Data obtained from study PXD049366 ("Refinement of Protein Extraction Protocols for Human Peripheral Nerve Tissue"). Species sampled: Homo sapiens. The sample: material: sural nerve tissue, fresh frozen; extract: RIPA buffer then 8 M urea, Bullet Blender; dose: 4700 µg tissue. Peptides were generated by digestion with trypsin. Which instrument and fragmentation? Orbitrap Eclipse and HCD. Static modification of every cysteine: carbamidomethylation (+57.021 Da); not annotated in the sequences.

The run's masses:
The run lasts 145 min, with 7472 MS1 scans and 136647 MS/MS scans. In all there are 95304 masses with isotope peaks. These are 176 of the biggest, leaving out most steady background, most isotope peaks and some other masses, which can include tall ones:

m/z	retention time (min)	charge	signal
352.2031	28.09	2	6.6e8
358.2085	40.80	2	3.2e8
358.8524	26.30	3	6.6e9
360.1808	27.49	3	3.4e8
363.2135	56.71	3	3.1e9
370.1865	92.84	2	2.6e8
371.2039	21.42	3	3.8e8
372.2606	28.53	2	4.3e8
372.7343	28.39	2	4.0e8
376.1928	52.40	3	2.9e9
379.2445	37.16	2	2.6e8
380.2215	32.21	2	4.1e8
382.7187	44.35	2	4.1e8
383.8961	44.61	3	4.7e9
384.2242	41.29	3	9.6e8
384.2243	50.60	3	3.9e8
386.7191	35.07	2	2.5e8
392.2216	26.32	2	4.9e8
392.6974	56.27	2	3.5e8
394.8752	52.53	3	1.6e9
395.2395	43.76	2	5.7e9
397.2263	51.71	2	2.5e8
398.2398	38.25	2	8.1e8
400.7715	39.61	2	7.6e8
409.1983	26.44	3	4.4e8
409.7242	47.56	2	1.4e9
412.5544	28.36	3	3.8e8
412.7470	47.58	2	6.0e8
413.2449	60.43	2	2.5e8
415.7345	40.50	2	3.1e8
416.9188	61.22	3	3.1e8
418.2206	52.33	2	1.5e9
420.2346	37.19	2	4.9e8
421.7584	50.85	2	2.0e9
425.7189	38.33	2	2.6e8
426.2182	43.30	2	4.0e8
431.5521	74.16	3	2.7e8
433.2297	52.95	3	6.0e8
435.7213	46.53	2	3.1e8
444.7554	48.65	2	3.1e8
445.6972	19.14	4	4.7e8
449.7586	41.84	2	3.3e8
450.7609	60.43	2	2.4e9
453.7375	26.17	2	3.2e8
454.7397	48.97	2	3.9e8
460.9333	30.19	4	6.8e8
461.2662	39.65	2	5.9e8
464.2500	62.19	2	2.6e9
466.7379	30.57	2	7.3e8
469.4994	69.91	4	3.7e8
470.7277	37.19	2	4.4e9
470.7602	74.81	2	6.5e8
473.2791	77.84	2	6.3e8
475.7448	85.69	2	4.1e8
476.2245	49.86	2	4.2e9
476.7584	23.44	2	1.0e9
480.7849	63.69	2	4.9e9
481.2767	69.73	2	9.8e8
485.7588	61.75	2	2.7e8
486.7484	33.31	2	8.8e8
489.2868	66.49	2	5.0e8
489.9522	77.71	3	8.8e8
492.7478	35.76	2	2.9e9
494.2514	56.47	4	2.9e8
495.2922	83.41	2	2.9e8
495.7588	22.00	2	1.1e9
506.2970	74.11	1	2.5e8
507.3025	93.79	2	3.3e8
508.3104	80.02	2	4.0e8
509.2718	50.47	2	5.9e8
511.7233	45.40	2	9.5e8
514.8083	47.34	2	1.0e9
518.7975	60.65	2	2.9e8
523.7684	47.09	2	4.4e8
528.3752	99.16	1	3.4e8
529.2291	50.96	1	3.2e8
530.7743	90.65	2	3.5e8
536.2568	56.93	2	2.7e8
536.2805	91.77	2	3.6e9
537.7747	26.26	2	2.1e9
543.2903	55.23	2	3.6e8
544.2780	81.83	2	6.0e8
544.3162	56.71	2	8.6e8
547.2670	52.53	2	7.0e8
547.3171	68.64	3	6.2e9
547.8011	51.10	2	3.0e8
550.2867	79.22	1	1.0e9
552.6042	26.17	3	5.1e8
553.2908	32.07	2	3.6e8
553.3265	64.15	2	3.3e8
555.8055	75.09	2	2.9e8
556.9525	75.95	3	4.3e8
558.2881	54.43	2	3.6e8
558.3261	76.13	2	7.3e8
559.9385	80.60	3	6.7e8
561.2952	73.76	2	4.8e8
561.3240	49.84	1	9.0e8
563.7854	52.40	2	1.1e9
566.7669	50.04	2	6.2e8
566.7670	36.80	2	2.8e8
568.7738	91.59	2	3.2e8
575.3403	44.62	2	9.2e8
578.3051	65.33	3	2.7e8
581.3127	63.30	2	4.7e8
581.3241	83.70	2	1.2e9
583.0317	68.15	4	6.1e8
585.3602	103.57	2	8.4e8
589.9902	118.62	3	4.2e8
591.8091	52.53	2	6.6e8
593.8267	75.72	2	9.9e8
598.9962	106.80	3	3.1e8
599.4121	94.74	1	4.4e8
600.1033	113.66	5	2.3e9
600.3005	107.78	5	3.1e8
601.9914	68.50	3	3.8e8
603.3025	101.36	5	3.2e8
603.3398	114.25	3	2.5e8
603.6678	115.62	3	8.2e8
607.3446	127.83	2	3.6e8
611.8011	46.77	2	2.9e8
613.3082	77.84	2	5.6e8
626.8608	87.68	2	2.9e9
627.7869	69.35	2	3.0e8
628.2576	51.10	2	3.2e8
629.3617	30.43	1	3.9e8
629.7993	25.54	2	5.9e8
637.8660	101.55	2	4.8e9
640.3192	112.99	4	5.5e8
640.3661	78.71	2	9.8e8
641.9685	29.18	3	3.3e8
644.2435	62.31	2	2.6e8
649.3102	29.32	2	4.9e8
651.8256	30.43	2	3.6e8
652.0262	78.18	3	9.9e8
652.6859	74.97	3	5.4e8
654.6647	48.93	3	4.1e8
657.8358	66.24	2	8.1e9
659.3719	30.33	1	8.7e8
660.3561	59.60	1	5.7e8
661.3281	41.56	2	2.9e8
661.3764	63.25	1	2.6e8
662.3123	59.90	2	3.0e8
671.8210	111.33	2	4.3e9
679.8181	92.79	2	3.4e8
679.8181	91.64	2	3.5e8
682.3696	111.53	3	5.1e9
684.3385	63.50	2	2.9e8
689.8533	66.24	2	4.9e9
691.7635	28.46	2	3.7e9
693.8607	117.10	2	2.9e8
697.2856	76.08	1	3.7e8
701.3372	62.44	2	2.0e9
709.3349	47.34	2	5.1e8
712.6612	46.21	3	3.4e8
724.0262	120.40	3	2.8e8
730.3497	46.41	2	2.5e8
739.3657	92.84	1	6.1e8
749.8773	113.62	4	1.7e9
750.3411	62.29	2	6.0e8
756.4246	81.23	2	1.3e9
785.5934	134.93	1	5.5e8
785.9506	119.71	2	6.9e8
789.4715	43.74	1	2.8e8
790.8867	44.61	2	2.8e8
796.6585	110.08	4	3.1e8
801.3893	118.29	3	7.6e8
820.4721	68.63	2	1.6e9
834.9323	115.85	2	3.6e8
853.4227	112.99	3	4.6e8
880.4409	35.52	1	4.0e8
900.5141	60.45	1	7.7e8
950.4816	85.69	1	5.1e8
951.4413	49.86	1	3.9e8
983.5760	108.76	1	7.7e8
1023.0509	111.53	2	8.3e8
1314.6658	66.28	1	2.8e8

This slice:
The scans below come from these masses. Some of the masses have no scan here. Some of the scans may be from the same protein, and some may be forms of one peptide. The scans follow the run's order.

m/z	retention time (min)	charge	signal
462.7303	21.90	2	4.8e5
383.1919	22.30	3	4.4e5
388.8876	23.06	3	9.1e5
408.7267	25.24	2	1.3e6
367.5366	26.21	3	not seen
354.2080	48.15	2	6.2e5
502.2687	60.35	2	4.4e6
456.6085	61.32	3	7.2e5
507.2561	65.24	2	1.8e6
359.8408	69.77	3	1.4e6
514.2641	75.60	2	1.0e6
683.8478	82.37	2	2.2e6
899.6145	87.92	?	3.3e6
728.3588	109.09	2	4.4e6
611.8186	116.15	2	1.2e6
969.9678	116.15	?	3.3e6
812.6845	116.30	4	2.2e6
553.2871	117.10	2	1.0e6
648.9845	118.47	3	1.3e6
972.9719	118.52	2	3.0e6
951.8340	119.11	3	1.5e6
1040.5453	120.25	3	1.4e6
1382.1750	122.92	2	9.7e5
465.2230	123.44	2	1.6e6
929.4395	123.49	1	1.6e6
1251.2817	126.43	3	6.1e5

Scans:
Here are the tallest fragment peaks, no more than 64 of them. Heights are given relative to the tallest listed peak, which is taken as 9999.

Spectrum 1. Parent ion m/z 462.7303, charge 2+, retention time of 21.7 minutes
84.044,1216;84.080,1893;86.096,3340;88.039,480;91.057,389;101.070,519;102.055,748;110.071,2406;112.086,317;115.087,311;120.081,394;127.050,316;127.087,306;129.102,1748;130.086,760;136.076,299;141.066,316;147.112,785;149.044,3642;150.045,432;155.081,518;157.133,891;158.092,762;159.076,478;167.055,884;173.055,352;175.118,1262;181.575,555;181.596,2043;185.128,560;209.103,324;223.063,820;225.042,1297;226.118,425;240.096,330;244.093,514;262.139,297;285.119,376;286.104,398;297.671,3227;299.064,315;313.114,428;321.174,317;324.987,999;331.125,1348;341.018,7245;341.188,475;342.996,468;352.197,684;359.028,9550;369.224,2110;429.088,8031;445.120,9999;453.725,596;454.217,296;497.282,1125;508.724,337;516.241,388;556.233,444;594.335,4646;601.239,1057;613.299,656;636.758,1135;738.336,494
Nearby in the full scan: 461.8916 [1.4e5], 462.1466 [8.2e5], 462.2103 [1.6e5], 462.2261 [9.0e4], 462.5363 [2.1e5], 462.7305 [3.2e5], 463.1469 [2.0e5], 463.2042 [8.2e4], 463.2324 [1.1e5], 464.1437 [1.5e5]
Likeliest peptide: GDASPGAPPR - high
From: Tenascin-X (TNXB, P22105)
Annotation: y1 (175.12), y3 (369.22), y5 (497.28), y6 (594.34), y6++ (297.67), y7++ (341.19), b2 (173.06), b3 (244.09), b4 (331.13), b7 (556.23), y1-NH3 (158.09), y3-NH3 (352.20), b4-H2O (313.11), precursor-H2O++ (453.73), precursor-NH3++ (454.22), PGA internal (226.12), immonium D (88.04), immonium R-NH3 (112.09)

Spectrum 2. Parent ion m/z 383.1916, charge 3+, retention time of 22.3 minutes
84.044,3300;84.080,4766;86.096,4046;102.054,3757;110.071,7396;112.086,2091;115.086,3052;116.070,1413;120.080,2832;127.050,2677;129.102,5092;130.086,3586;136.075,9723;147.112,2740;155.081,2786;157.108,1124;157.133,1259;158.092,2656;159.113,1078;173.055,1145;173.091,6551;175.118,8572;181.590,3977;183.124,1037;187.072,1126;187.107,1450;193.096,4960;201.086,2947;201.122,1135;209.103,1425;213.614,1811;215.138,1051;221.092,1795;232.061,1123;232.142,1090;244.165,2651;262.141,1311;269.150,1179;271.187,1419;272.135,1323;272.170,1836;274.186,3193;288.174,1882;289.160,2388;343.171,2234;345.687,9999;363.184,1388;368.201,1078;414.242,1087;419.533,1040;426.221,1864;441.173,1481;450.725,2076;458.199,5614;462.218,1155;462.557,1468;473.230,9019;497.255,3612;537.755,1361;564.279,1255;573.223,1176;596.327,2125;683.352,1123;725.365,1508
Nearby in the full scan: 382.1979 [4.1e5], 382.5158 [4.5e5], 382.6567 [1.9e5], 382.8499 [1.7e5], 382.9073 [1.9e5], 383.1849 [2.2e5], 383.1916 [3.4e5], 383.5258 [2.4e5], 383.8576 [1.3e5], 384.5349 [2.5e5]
Likeliest peptide: RADDDRFPR - high
From: Eukaryotic translation initiation factor 3 subunit A (EIF3A, Q14152)
Annotation: y1 (175.12), y2 (272.17), y4++ (288.17), y5++ (345.69), b3 (343.17), b4 (458.20), b5 (573.22), y1-H2O (157.11), y1-NH3 (158.09), b4-NH3 (441.17), b4-NH3++ (221.09), immonium R-NH3 (112.09), immonium F (120.08)

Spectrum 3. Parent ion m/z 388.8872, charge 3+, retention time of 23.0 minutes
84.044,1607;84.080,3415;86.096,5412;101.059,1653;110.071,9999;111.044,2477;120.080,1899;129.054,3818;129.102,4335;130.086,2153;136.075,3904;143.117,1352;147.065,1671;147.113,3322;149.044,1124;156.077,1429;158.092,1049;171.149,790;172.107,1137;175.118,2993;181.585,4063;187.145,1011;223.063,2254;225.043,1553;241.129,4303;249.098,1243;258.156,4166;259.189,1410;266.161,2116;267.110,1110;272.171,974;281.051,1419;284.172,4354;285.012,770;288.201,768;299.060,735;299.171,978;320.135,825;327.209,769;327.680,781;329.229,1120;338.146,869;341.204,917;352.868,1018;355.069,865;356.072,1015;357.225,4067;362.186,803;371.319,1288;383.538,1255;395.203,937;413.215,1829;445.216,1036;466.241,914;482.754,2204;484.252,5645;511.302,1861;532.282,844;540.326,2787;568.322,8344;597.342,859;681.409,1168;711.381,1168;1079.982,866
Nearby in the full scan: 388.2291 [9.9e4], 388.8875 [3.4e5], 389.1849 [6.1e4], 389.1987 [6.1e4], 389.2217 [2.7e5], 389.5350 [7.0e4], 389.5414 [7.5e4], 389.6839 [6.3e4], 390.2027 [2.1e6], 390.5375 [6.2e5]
Likeliest peptide: TRVPGGLAEHK - high
From: Decorin (DCN, P07585)
Annotation: y1 (147.11), y2 (284.17), y3 (413.22), y4 (484.25), y5 (597.34), y5++ (299.17), y6++ (327.68), y7 (711.38), b2 (258.16), b3 (357.23), b5 (511.30), b6 (568.32), b7 (681.41), b7++ (341.20), y1-H2O (129.10), y1-NH3 (130.09), y2-H2O (266.16), y3-H2O (395.20), y4-H2O (466.24), b2-NH3 (241.13), a3 (329.23), a6 (540.33), EH-H2O internal (249.10), EH internal (267.11), AEH-H2O internal (320.14), AEH internal (338.15), immonium E-H2O (84.04), immonium K-NH3 (84.08), immonium L/I (86.10), immonium H (110.07)

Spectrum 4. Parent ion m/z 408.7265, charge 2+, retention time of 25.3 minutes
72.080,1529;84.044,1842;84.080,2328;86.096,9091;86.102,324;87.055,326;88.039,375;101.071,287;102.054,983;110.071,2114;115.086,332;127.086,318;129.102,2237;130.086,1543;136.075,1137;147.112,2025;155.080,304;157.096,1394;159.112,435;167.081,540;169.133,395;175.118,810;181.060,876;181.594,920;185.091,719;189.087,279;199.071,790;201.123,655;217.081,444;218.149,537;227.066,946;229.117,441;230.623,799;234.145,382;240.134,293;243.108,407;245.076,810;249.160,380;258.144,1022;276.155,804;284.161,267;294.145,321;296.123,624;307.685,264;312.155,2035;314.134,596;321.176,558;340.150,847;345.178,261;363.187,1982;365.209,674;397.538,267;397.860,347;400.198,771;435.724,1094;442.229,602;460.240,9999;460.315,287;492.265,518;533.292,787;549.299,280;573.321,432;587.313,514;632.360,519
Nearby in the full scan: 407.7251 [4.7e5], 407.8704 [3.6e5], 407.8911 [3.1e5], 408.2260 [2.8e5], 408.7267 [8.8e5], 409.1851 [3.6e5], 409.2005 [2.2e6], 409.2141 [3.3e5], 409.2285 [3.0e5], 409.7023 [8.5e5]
Likeliest peptide: SPVSVEAK - high
From: Tenascin-X (TNXB, P22105)
Annotation: y1 (147.11), y2 (218.15), y5 (533.29), y6 (632.36), y7++ (365.21), b2 (185.09), b3 (284.16), y1-H2O (129.10), y1-NH3 (130.09), y2-NH3 (201.12), y5-H2O++ (258.14), b2-H2O (167.08), a2 (157.10), immonium V (72.08), immonium E-H2O (84.04), immonium K-NH3 (84.08), immonium E (102.05)

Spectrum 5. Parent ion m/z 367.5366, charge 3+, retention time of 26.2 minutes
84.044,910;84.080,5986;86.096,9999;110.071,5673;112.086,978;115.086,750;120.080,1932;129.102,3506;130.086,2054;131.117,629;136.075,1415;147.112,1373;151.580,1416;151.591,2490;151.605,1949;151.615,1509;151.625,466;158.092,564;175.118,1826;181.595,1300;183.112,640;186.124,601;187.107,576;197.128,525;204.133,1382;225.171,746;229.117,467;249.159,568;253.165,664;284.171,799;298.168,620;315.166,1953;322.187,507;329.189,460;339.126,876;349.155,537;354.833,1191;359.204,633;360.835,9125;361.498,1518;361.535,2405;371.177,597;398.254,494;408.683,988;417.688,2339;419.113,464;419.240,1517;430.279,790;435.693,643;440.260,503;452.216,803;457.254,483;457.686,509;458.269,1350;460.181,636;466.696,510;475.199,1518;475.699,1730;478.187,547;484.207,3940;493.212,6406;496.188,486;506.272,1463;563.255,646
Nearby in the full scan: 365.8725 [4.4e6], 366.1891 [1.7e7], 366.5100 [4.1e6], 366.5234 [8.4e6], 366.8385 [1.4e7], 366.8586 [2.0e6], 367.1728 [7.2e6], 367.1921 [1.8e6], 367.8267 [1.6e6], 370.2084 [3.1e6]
Likeliest peptide: RLSTHSPFR - high
From: Protein 4.1 (EPB41, P11171)
Annotation: y1 (175.12), y2 (322.19), y3 (419.24), y4 (506.27), b4 (458.27), b5++ (298.17), y1-NH3 (158.09), b2-NH3 (253.17), b4-H2O (440.26), a4 (430.28), precursor-H2O+++ (361.54), immonium L/I (86.10), immonium H (110.07), immonium R-NH3 (112.09), immonium F (120.08)

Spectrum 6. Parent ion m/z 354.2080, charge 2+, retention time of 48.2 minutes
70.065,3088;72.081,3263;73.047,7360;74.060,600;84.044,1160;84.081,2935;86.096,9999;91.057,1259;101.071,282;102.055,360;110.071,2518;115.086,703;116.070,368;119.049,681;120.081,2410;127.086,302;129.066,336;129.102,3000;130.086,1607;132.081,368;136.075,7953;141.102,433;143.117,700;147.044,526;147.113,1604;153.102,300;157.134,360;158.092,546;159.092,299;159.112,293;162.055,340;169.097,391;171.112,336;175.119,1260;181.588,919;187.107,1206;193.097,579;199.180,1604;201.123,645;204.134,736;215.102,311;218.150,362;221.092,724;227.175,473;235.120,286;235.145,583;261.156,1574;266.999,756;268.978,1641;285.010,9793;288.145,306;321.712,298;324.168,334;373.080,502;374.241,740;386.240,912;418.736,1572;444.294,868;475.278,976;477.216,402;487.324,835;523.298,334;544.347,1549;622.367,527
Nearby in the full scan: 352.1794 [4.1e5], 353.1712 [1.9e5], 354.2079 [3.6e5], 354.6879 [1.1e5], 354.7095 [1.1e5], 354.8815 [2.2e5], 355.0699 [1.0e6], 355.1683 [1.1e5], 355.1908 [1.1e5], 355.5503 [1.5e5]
Likeliest peptide: YGLLGGK - fairly high
From: Tenascin-X (TNXB, P22105)
Annotation: y1 (147.11), y2 (204.13), y3 (261.16), y4 (374.24), y5 (487.32), y6 (544.35), b2 (221.09), y1-H2O (129.10), y1-NH3 (130.09), y2-NH3 (187.11), a2 (193.10), immonium K-NH3 (84.08), immonium L/I (86.10), immonium Y (136.08)

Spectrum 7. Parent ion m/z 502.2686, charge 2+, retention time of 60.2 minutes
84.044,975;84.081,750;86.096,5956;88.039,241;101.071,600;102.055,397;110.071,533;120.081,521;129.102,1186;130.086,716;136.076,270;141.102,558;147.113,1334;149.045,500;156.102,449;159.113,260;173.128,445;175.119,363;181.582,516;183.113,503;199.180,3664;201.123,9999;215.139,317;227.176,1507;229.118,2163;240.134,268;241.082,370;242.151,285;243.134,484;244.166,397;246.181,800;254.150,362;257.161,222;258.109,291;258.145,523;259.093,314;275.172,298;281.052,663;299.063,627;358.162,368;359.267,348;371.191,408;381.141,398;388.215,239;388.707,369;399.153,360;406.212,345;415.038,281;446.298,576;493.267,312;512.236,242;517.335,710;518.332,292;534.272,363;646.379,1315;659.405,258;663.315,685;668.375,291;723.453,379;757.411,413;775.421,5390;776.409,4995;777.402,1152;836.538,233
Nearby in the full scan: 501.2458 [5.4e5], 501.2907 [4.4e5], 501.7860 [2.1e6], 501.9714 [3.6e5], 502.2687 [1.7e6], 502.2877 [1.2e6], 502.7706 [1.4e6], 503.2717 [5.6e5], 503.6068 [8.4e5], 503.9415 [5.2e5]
Likeliest peptide: DIEEASLVK - high
From: Neurofilament medium polypeptide (NEFM, P07197)
Annotation: y1 (147.11), y2 (246.18), y3 (359.27), y4 (446.30), y5 (517.34), y6 (646.38), y7 (775.42), y7++ (388.22), b2 (229.12), b3 (358.16), y1-H2O (129.10), y1-NH3 (130.09), y4-NH3++ (215.14), y7-H2O (757.41), a1 (88.04), a2 (201.12), precursor-H2O++ (493.27), EE-H2O internal (241.08), IE internal (243.13), EE internal (259.09), immonium E-H2O (84.04), immonium K-NH3 (84.08), immonium L/I (86.10), immonium E (102.06)

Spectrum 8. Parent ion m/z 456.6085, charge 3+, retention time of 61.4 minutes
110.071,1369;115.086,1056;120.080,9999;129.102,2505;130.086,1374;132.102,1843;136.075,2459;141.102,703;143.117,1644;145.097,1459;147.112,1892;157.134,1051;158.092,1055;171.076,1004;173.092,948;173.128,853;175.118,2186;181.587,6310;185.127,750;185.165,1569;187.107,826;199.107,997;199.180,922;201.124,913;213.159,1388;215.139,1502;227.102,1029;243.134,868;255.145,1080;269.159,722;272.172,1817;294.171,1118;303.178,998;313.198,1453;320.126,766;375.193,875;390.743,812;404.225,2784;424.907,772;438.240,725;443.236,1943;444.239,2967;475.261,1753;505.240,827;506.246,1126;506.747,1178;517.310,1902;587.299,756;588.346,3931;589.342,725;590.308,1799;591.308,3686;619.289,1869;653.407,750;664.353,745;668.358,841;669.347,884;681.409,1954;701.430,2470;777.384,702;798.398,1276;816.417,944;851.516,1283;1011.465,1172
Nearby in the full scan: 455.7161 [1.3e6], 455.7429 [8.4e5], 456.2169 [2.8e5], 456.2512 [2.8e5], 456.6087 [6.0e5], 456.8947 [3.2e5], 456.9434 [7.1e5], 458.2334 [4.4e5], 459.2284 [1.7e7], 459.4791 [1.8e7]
Likeliest peptide: RVGPISAVAITAGR - high
From: Tenascin-X (TNXB, P22105)
Annotation: y1 (175.12), y3 (303.18), y4 (404.23), y5 (517.31), y6 (588.35), b3 (313.20), b7 (681.41), b8++ (390.74), b9 (851.52), y1-NH3 (158.09), b2-NH3++ (120.08), a7 (653.41)

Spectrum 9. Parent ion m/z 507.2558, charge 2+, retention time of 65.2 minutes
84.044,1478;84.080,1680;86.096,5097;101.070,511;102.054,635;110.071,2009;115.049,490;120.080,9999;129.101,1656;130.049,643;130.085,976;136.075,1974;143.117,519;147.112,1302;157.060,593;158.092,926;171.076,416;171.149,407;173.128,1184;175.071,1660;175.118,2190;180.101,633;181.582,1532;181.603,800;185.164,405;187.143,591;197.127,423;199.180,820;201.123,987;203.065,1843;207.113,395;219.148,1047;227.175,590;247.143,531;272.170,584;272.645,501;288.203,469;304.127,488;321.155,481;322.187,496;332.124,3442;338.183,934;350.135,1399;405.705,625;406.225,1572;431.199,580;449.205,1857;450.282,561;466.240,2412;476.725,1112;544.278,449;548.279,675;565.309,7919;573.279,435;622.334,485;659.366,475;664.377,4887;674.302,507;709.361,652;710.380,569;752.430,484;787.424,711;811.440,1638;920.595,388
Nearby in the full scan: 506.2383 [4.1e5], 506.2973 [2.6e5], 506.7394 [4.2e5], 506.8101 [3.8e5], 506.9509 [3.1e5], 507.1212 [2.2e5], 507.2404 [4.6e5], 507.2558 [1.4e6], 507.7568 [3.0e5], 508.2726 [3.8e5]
Likeliest peptide: DSFVVQYR - high
From: Tenascin-X (TNXB, P22105)
Annotation: y1 (175.12), y2 (338.18), y3 (466.24), y4 (565.31), y5 (664.38), y6 (811.44), y6++ (406.23), b2 (203.07), b3 (350.14), b4 (449.21), b5 (548.28), y1-NH3 (158.09), y2-NH3 (321.16), b3-H2O (332.12), b4-H2O (431.20), a2 (175.07), FV-CO internal (219.15), FV internal (247.14), immonium Q-NH3 (84.04), immonium Q (101.07), immonium F (120.08), immonium Y (136.08)

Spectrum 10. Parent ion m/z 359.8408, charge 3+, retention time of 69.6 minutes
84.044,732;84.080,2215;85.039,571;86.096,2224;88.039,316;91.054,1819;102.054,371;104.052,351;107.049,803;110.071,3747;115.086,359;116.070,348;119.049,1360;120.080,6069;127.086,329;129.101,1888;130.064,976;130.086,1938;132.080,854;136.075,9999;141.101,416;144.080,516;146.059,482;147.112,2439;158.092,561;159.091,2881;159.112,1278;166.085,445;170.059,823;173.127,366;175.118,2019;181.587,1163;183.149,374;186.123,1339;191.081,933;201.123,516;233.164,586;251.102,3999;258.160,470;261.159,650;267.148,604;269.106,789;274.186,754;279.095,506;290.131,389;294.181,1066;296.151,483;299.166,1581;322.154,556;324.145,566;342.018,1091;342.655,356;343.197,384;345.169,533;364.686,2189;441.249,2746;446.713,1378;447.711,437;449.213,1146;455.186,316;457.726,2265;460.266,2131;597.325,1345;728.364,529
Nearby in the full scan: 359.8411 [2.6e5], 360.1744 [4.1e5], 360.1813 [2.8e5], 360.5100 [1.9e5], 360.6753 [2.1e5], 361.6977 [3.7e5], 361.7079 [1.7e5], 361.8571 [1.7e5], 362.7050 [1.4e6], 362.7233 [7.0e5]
Likeliest peptide: YWMHWVR - high
From: Immunoglobulin heavy variable 3-74 (IGHV3-74, A0A0B4J1X5)
Annotation: y1 (175.12), y2 (274.19), y3 (460.27), y4 (597.33), y4++ (299.17), y5 (728.36), y5++ (364.69), y6++ (457.73), y1-NH3 (158.09), y6-NH3++ (449.21), a2 (322.15), WMH internal (455.19), immonium M (104.05), immonium H (110.07), immonium Y (136.08), immonium W (159.09)

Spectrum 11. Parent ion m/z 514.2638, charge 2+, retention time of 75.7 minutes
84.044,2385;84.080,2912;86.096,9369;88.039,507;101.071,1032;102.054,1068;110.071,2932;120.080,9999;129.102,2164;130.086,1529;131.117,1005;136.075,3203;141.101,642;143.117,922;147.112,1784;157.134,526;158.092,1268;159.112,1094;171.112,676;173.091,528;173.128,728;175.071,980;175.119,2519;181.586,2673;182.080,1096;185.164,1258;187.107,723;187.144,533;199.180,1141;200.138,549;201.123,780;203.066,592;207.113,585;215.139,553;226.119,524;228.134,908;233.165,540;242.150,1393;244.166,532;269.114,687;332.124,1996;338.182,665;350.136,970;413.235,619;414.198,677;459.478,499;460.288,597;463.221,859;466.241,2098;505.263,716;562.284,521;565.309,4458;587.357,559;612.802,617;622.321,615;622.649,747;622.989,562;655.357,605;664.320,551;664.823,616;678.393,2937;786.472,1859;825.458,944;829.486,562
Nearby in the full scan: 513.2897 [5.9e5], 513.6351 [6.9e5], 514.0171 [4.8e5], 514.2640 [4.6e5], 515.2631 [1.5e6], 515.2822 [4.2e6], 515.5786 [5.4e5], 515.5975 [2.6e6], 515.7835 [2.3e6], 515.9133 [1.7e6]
Likeliest peptide: DSFLVQYR - high
From: Tenascin-X (TNXB, P22105)
Annotation: y1 (175.12), y2 (338.18), y3 (466.24), y4 (565.31), y5 (678.39), y6 (825.46), y6++ (413.24), b2 (203.07), b3 (350.14), b4 (463.22), b5 (562.28), y1-NH3 (158.09), b3-H2O (332.12), a1 (88.04), a2 (175.07), precursor-H2O++ (505.26), VQ-CO internal (200.14), VQ internal (228.13), immonium Q-NH3 (84.04), immonium L/I (86.10), immonium Q (101.07), immonium F (120.08), immonium Y (136.08)

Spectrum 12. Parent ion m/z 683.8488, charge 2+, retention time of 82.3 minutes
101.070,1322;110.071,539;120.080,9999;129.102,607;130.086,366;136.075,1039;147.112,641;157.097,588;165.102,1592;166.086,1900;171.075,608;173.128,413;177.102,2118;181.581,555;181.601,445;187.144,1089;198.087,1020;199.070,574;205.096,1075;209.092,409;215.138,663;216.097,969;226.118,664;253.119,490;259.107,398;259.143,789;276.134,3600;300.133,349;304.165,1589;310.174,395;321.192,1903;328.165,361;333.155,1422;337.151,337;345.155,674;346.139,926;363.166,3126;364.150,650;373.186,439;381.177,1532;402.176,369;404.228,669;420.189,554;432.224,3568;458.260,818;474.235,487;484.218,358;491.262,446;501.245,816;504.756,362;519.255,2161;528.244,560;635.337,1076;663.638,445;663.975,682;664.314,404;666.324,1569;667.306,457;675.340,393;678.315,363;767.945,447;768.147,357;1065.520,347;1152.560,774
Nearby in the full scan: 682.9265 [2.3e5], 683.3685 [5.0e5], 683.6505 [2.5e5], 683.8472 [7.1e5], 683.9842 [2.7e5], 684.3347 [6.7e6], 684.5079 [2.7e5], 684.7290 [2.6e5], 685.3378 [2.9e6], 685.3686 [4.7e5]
Likeliest peptide: ITSGPFEPDLYK - high
From: Proliferation-associated protein 2G4 (PA2G4, Q9UQ80)
Annotation: y1 (147.11), y2 (310.17), y5 (635.34), y8++ (504.76), y9 (1065.52), y10 (1152.56), b2 (215.14), y1-H2O (129.10), y1-NH3 (130.09), a2 (187.14), immonium F (120.08), immonium Y (136.08)

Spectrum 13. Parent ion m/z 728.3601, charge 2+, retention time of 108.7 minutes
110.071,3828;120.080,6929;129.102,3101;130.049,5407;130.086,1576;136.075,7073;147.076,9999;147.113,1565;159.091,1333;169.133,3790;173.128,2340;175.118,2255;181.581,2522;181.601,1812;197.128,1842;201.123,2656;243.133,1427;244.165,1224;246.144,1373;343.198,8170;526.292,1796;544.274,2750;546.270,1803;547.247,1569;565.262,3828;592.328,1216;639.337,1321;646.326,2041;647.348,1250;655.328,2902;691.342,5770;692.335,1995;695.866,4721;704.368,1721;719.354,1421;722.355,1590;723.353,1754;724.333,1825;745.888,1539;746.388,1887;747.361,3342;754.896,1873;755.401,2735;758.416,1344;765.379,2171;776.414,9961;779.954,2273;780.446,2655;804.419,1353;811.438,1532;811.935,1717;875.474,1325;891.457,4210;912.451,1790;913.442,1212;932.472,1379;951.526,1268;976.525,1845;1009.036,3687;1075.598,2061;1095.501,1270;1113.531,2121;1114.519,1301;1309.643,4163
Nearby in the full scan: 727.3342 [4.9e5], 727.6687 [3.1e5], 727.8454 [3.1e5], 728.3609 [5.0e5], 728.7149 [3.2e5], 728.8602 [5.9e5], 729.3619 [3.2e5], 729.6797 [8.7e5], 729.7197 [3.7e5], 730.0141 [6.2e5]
Likeliest peptide: ASYSGVSLFSNPVQ - high
From: Decorin (DCN, P07585)
Annotation: y1 (147.08), y2 (246.14), y3 (343.20), y5 (544.27), y6 (691.34), y7 (804.42), y8 (891.46), b6 (565.26), b8 (765.38), b9 (912.45), b11 (1113.53), b13 (1309.64), y1-NH3 (130.05), b6-H2O (547.25), b8-H2O (747.36), b11-H2O (1095.50), precursor-H2O++ (719.35), PV-CO internal (169.13), SL-CO internal (173.13), PV internal (197.13), SL internal (201.12), immonium F (120.08), immonium Y (136.08)

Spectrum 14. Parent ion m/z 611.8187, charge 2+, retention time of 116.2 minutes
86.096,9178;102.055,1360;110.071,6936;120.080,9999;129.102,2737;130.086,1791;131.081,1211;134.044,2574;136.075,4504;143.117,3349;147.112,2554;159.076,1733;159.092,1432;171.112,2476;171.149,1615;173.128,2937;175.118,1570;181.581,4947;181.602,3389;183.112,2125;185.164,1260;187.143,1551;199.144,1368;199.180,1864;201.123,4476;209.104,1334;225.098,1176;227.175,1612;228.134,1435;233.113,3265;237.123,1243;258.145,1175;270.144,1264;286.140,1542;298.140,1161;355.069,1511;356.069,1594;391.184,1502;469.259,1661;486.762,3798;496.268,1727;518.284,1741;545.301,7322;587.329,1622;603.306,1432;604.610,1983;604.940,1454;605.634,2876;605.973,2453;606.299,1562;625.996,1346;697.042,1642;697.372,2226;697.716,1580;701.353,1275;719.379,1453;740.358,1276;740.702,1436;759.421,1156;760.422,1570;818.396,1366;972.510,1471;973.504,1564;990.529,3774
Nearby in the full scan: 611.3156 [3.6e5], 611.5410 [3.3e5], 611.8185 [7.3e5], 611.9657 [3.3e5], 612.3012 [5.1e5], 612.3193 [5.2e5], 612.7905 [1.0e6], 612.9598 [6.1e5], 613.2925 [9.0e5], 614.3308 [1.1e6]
Likeliest peptide: LGLSFNSISAVD - medium
From: Decorin (DCN, P07585), if the peptide is right
Annotation: y1 (134.04), y2 (233.11), y4 (391.18), b2 (171.11), b7 (719.38), b10 (990.53), y3-H2O (286.14), b7-H2O (701.35), b10-H2O (972.51), b10-NH3 (973.50), a2 (143.12), precursor-NH3++ (603.31), GLS internal (258.15), immonium L/I (86.10), immonium F (120.08)

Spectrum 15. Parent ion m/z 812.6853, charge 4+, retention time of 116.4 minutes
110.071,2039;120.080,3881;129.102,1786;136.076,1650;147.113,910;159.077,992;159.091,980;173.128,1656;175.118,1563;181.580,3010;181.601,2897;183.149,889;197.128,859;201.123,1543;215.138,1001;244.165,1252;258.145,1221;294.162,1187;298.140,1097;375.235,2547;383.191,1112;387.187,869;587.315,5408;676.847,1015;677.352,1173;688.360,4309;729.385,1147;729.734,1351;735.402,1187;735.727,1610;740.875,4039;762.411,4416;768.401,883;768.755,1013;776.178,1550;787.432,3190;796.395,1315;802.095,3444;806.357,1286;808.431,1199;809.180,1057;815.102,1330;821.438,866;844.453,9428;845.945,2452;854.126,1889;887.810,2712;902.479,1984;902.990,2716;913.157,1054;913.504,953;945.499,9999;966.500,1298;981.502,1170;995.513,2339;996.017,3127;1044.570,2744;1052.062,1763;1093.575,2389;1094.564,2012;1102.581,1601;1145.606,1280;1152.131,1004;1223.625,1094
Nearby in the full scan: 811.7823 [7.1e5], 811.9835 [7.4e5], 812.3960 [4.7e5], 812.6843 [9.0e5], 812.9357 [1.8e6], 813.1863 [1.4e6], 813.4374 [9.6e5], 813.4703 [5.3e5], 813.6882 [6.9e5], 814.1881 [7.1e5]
Likeliest peptide: KEEPPRPEFLEQPLLGELTVTGVTPDSLR - high
From: Tenascin-X (TNXB, P22105)
Annotation: y1 (175.12), y3 (375.24), y5 (587.32), y5++ (294.16), y6 (688.36), y7 (787.43), y8 (844.45), y9 (945.50), y10 (1044.57), y11 (1145.61), b2 (258.15), b3 (387.19), b11++ (676.85), b12++ (740.88), b14++ (845.95), b15++ (902.48), b17++ (995.51), b18++ (1052.06), b19++ (1102.58), b20++ (1152.13), b21+++ (802.10), b23+++ (854.13), b24+++ (887.81), b19-H2O++ (1093.58), precursor-NH3++++ (808.43), TG internal (159.08), TV-CO internal (173.13), LT-H2O internal (197.13), TV internal (201.12), LT internal (215.14), immonium F (120.08), b11++ 13C (677.35), b17++ 13C (996.02)

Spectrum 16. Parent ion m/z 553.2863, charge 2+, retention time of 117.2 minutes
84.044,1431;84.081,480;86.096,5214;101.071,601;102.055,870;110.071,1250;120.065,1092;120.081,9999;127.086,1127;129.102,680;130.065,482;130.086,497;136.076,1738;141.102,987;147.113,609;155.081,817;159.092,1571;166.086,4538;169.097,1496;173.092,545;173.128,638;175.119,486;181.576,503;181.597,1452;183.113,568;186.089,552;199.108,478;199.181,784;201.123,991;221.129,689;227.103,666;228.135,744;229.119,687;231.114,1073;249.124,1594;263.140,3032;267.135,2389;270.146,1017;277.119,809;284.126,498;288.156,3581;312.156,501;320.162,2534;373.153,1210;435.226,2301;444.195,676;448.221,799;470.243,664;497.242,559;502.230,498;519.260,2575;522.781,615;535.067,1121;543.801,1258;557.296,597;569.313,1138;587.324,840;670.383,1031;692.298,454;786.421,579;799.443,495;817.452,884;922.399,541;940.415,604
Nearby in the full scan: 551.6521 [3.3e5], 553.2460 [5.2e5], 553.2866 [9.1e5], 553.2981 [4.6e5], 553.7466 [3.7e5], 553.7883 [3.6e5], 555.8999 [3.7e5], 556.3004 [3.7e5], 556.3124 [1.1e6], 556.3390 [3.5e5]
Likeliest peptide: LSWTVAQGPF - high
From: Tenascin-X (TNXB, P22105)
Annotation: y1 (166.09), y2 (263.14), y3 (320.16), y4 (448.22), y5 (519.26), b2 (201.12), b5 (587.32), b7 (786.42), y5-NH3 (502.23), b2-H2O (183.11), b4-H2O (470.24), b5-H2O (569.31), a2 (173.13), GP-CO internal (127.09), GP internal (155.08), QG internal (186.09), immonium Q-NH3 (84.04), immonium L/I (86.10), immonium Q (101.07), immonium F (120.08), immonium W (159.09)

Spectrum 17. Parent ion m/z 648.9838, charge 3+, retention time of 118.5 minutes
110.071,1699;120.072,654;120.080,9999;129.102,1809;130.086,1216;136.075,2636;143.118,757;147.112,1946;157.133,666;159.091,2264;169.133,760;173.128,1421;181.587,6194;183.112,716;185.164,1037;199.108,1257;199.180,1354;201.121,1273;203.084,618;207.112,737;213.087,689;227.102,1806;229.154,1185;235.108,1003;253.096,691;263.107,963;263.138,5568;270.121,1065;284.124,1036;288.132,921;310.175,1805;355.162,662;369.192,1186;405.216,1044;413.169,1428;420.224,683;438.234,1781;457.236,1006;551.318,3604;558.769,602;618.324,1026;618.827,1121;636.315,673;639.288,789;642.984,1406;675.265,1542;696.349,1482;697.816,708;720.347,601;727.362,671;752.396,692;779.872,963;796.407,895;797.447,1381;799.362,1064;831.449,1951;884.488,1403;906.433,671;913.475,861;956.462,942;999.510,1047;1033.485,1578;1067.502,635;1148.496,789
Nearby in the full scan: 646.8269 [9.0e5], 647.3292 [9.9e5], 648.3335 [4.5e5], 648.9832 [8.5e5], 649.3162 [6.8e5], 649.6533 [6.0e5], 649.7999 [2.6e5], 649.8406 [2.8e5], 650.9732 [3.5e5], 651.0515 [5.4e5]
Likeliest peptide: WTVPEGEFDSFVIQYK - high
From: Tenascin-X (TNXB, P22105)
Annotation: y1 (147.11), y2 (310.18), y3 (438.23), y4 (551.32), y6 (797.45), y7 (884.49), y8 (999.51), y13++ (779.87), b2 (288.13), b7 (799.36), b10 (1148.50), y1-H2O (129.10), y1-NH3 (130.09), y3-H2O (420.22), b2-H2O (270.12), b3-H2O (369.19), precursor-H2O+++ (642.98), PEG internal (284.12), immonium F (120.08), immonium Y (136.08), immonium W (159.09)

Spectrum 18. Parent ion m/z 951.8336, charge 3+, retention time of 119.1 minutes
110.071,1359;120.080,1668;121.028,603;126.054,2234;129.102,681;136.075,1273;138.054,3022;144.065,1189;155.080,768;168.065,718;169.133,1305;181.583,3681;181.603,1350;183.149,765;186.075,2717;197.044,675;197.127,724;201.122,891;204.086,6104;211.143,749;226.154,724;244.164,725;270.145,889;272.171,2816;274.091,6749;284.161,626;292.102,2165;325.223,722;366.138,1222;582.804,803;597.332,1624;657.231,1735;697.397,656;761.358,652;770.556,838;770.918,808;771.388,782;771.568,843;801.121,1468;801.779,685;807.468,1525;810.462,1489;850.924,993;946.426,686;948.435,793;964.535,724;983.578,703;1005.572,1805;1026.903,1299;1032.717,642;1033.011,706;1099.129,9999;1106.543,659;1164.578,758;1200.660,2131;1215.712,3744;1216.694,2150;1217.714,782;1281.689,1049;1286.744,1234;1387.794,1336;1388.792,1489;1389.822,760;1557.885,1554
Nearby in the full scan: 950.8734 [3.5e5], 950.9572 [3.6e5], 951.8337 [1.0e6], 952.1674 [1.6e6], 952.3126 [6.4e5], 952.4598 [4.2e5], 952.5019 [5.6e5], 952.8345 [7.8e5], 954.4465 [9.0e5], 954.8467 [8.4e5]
Likeliest peptide: VGPVSTVGITAPLPTPLPVEPR + O-linked sugar of composition HexNAc1Hex1NeuAc1 (+656.228 Da) (site open) - fairly high
From: Tenascin-X (TNXB, P22105)
Annotation: y2 (272.17), y5 (597.33), y7 (807.47), y9 (1005.57), y11 (1215.71), y12 (1286.74), y13 (1387.79), y15 (1557.89), b8 (697.40), b9 (810.46), b11-H2O (964.54), a2 (129.10), a3 (226.15), oxonium HexNAc fragment (138.05), oxonium HexNAc fragment (144.07), oxonium HexNAc-2H2O (168.07), oxonium HexNAc-H2O (186.08), oxonium HexNAc (204.09), oxonium NeuAc-H2O (274.09), oxonium NeuAc (292.10), oxonium HexHexNAc (366.14), oxonium HexHexNAcNeuAc (657.23), Y0++ (1099.13), Y1++ (1200.66), GP internal (155.08), PV-CO internal (169.13), PL-CO internal (183.15), PV internal (197.13), TV internal (201.12), PL internal (211.14), TAP internal (270.15), PVS internal (284.16), y13 13C (1388.79)

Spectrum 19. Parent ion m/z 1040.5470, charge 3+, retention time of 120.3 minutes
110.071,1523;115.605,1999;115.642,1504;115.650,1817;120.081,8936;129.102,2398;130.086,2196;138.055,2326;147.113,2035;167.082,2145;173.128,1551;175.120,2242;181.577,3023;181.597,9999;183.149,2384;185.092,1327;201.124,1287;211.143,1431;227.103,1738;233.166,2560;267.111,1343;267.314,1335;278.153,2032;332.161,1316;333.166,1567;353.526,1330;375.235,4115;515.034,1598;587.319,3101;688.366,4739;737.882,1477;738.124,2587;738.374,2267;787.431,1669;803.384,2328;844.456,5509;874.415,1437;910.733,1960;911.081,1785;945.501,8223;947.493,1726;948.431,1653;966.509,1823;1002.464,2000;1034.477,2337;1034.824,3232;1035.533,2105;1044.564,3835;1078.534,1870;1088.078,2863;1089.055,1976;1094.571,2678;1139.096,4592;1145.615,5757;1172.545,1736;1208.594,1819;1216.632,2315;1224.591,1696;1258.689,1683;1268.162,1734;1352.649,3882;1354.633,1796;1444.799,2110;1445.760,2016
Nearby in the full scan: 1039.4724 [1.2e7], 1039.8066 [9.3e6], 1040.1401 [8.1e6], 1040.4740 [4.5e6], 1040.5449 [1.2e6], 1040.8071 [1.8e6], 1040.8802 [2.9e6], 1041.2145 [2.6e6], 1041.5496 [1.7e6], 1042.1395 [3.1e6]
Against scan 15, this peptide measures about 128.09 Da lighter. Shared peaks include that scan's y3, y5, y6, y7, y8, y9, y10 and y11. Shifted by that mass, divided by the ion's charge: that scan's b20++ to 1088.08 (b19++ here).
Likeliest peptide: EEPPRPEFLEQPLLGELTVTGVTPDSLR - fairly high
From: Tenascin-X (TNXB, P22105)
Annotation: y1 (175.12), y3 (375.24), y5 (587.32), y6 (688.37), y7 (787.43), y8 (844.46), y9 (945.50), y10 (1044.56), y11 (1145.62), y12 (1258.69), b10 (1224.59), b11 (1352.65), b19++ (1088.08), b22++ (1216.63), b9-NH3 (1078.53), immonium F (120.08)

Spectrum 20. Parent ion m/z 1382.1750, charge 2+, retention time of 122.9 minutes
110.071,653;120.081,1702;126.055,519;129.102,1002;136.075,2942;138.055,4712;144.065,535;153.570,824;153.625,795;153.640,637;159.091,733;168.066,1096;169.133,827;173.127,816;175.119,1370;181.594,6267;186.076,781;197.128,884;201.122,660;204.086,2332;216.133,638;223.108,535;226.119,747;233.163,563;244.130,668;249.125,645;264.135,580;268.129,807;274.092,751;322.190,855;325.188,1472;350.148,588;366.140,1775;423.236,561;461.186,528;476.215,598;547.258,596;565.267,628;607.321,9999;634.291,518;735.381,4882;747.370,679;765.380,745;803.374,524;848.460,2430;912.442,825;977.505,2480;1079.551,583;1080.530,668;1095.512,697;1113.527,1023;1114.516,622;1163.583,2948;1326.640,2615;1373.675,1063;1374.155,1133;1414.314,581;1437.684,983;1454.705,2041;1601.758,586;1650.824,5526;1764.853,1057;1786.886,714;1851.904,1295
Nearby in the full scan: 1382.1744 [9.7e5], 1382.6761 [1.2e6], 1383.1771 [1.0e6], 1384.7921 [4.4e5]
Compared with scan 13, the neutral mass is about 1307.63 Da heavier. Recurring here: that scan's b6, b8, b9 and b11. Shifted by that mass: that scan's y1 to 1454.71 (y11 here), y3 to 1650.82 (y13 here), y5 to 1851.90 (y15 here).
Likeliest peptide: ASYSGVSLFSNPVQYWEIQPSTFR - high
From: Decorin (DCN, P07585)
Annotation: y1 (175.12), y2 (322.19), y3 (423.24), y5 (607.32), y6 (735.38), y7 (848.46), y8 (977.51), y9 (1163.58), y10 (1326.64), y11 (1454.71), y13 (1650.82), y14 (1764.85), y15 (1851.90), b6 (565.27), b8 (765.38), b9 (912.44), b11 (1113.53), b14 (1437.68), b6-H2O (547.26), b7-H2O (634.29), b8-H2O (747.37), b11-H2O (1095.51), precursor-NH3++ (1373.68), PV-CO internal (169.13), SL-CO internal (173.13), PV internal (197.13), SL internal (201.12), QP internal (226.12), SGV internal (244.13), TF internal (249.13), PVQ internal (325.19), YW internal (350.15), PVQYWE internal (803.37), immonium F (120.08), immonium Y (136.08), immonium W (159.09)

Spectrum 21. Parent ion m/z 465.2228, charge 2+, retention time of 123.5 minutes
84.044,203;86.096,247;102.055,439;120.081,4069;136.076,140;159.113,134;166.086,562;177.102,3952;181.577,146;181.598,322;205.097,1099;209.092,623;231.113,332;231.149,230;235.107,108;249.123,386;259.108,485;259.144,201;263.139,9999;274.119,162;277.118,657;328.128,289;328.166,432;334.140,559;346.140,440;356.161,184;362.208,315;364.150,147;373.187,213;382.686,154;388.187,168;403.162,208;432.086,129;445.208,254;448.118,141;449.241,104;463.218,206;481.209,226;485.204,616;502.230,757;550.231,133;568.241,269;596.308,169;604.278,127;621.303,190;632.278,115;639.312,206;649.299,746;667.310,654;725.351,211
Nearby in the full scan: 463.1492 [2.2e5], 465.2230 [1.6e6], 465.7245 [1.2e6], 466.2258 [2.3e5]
Likeliest peptide: GFEFSVPF - high
From: Tenascin-X (TNXB, P22105)
Annotation: y1 (166.09), y2 (263.14), y3 (362.21), y4 (449.24), y5 (596.31), y6 (725.35), b2 (205.10), b3 (334.14), b4 (481.21), b5 (568.24), b6 (667.31), b5-H2O (550.23), b6-H2O (649.30), a2 (177.10), a6 (639.31), FS internal (235.11), FE-CO internal (249.12), FE-H2O internal (259.11), FE internal (277.12), EFS-H2O internal (346.14), EFS internal (364.15), EFSV internal (463.22), immonium E-H2O (84.04), immonium E (102.06), immonium F (120.08)

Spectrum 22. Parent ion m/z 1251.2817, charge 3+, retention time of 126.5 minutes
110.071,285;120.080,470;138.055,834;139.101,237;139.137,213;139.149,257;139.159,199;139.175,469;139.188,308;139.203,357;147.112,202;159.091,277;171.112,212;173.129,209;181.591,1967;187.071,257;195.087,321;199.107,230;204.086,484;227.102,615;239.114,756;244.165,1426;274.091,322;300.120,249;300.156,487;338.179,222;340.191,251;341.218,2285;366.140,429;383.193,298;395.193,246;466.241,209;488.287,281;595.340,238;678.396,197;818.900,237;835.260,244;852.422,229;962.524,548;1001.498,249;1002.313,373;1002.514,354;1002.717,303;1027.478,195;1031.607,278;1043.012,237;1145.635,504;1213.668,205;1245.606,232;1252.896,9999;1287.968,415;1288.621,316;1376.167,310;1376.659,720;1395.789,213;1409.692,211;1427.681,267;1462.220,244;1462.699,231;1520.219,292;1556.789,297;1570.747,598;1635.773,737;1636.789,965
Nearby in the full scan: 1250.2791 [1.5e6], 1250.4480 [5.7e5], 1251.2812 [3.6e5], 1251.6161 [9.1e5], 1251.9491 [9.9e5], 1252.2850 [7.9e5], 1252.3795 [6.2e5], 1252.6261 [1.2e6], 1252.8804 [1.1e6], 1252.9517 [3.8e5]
Likeliest peptide: LGELTVTDATPDSLSLSWMVPEGQFDHFLVQYR - fairly high
From: Tenascin-X (TNXB, P22105)
Annotation: y2 (338.18), y3 (466.24), y5 (678.40), y7 (962.52), y11 (1409.69), y13 (1635.77), y23++ (1376.17), y25++ (1462.22), b2 (171.11), b3 (300.16), b10 (1001.50), b6-H2O (595.34), precursor-NH3+++ (1245.61), immonium H (110.07), immonium F (120.08), immonium W (159.09), y23++ 13C (1376.66), y13 13C (1636.79)

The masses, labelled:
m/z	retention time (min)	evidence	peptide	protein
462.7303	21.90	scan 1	GDASPGAPPR	TNXB
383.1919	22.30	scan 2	RADDDRFPR	EIF3A
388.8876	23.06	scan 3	TRVPGGLAEHK	DCN
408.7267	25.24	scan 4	SPVSVEAK	TNXB
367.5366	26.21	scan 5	RLSTHSPFR	EPB41
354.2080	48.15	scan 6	YGLLGGK	TNXB
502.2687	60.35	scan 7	DIEEASLVK	NEFM
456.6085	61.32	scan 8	RVGPISAVAITAGR	TNXB
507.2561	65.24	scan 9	DSFVVQYR	TNXB
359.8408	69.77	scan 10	YWMHWVR	IGHV3-74
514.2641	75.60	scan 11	DSFLVQYR	TNXB
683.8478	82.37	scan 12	ITSGPFEPDLYK	PA2G4
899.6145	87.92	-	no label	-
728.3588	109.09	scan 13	ASYSGVSLFSNPVQ	DCN
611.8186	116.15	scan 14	LGLSFNSISAVD (uncertain)	DCN, if the peptide is right
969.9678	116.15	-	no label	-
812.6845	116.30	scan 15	KEEPPRPEFLEQPLLGELTVTGVTPDSLR	TNXB
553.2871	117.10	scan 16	LSWTVAQGPF	TNXB
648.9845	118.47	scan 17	WTVPEGEFDSFVIQYK	TNXB
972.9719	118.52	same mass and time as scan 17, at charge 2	WTVPEGEFDSFVIQYK	TNXB
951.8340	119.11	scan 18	VGPVSTVGITAPLPTPLPVEPR with O-linked sugar of composition HexNAc1Hex1NeuAc1 (+656.228 Da); the site is not settled	TNXB
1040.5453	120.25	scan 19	EEPPRPEFLEQPLLGELTVTGVTPDSLR	TNXB
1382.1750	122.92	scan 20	ASYSGVSLFSNPVQYWEIQPSTFR	DCN
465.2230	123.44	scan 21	GFEFSVPF	TNXB
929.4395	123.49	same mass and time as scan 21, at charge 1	GFEFSVPF	TNXB
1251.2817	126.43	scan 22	LGELTVTDATPDSLSLSWMVPEGQFDHFLVQYR	TNXB

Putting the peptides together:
- Scans 1, 4, 6, 8, 9, 11, 15, 16, 17, 18, 19, 21 and 22: 13 peptides of Tenascin-X (TNXB, P22105). These scans cover residues 1082-1097, 1250-1288, 1655-1662, 1667-1676, 1852-1865, 2847-2879, 3243-3264, 3290-3297, 3477-3484, 3518-3524 and 4220-4227 of its 4244 residues.
- Scans 3, 13 and 20: 3 peptides of Decorin (DCN, P07585). These scans cover residues 282-292 and 322-345 of its 359 residues. Scan 14 may belong here too.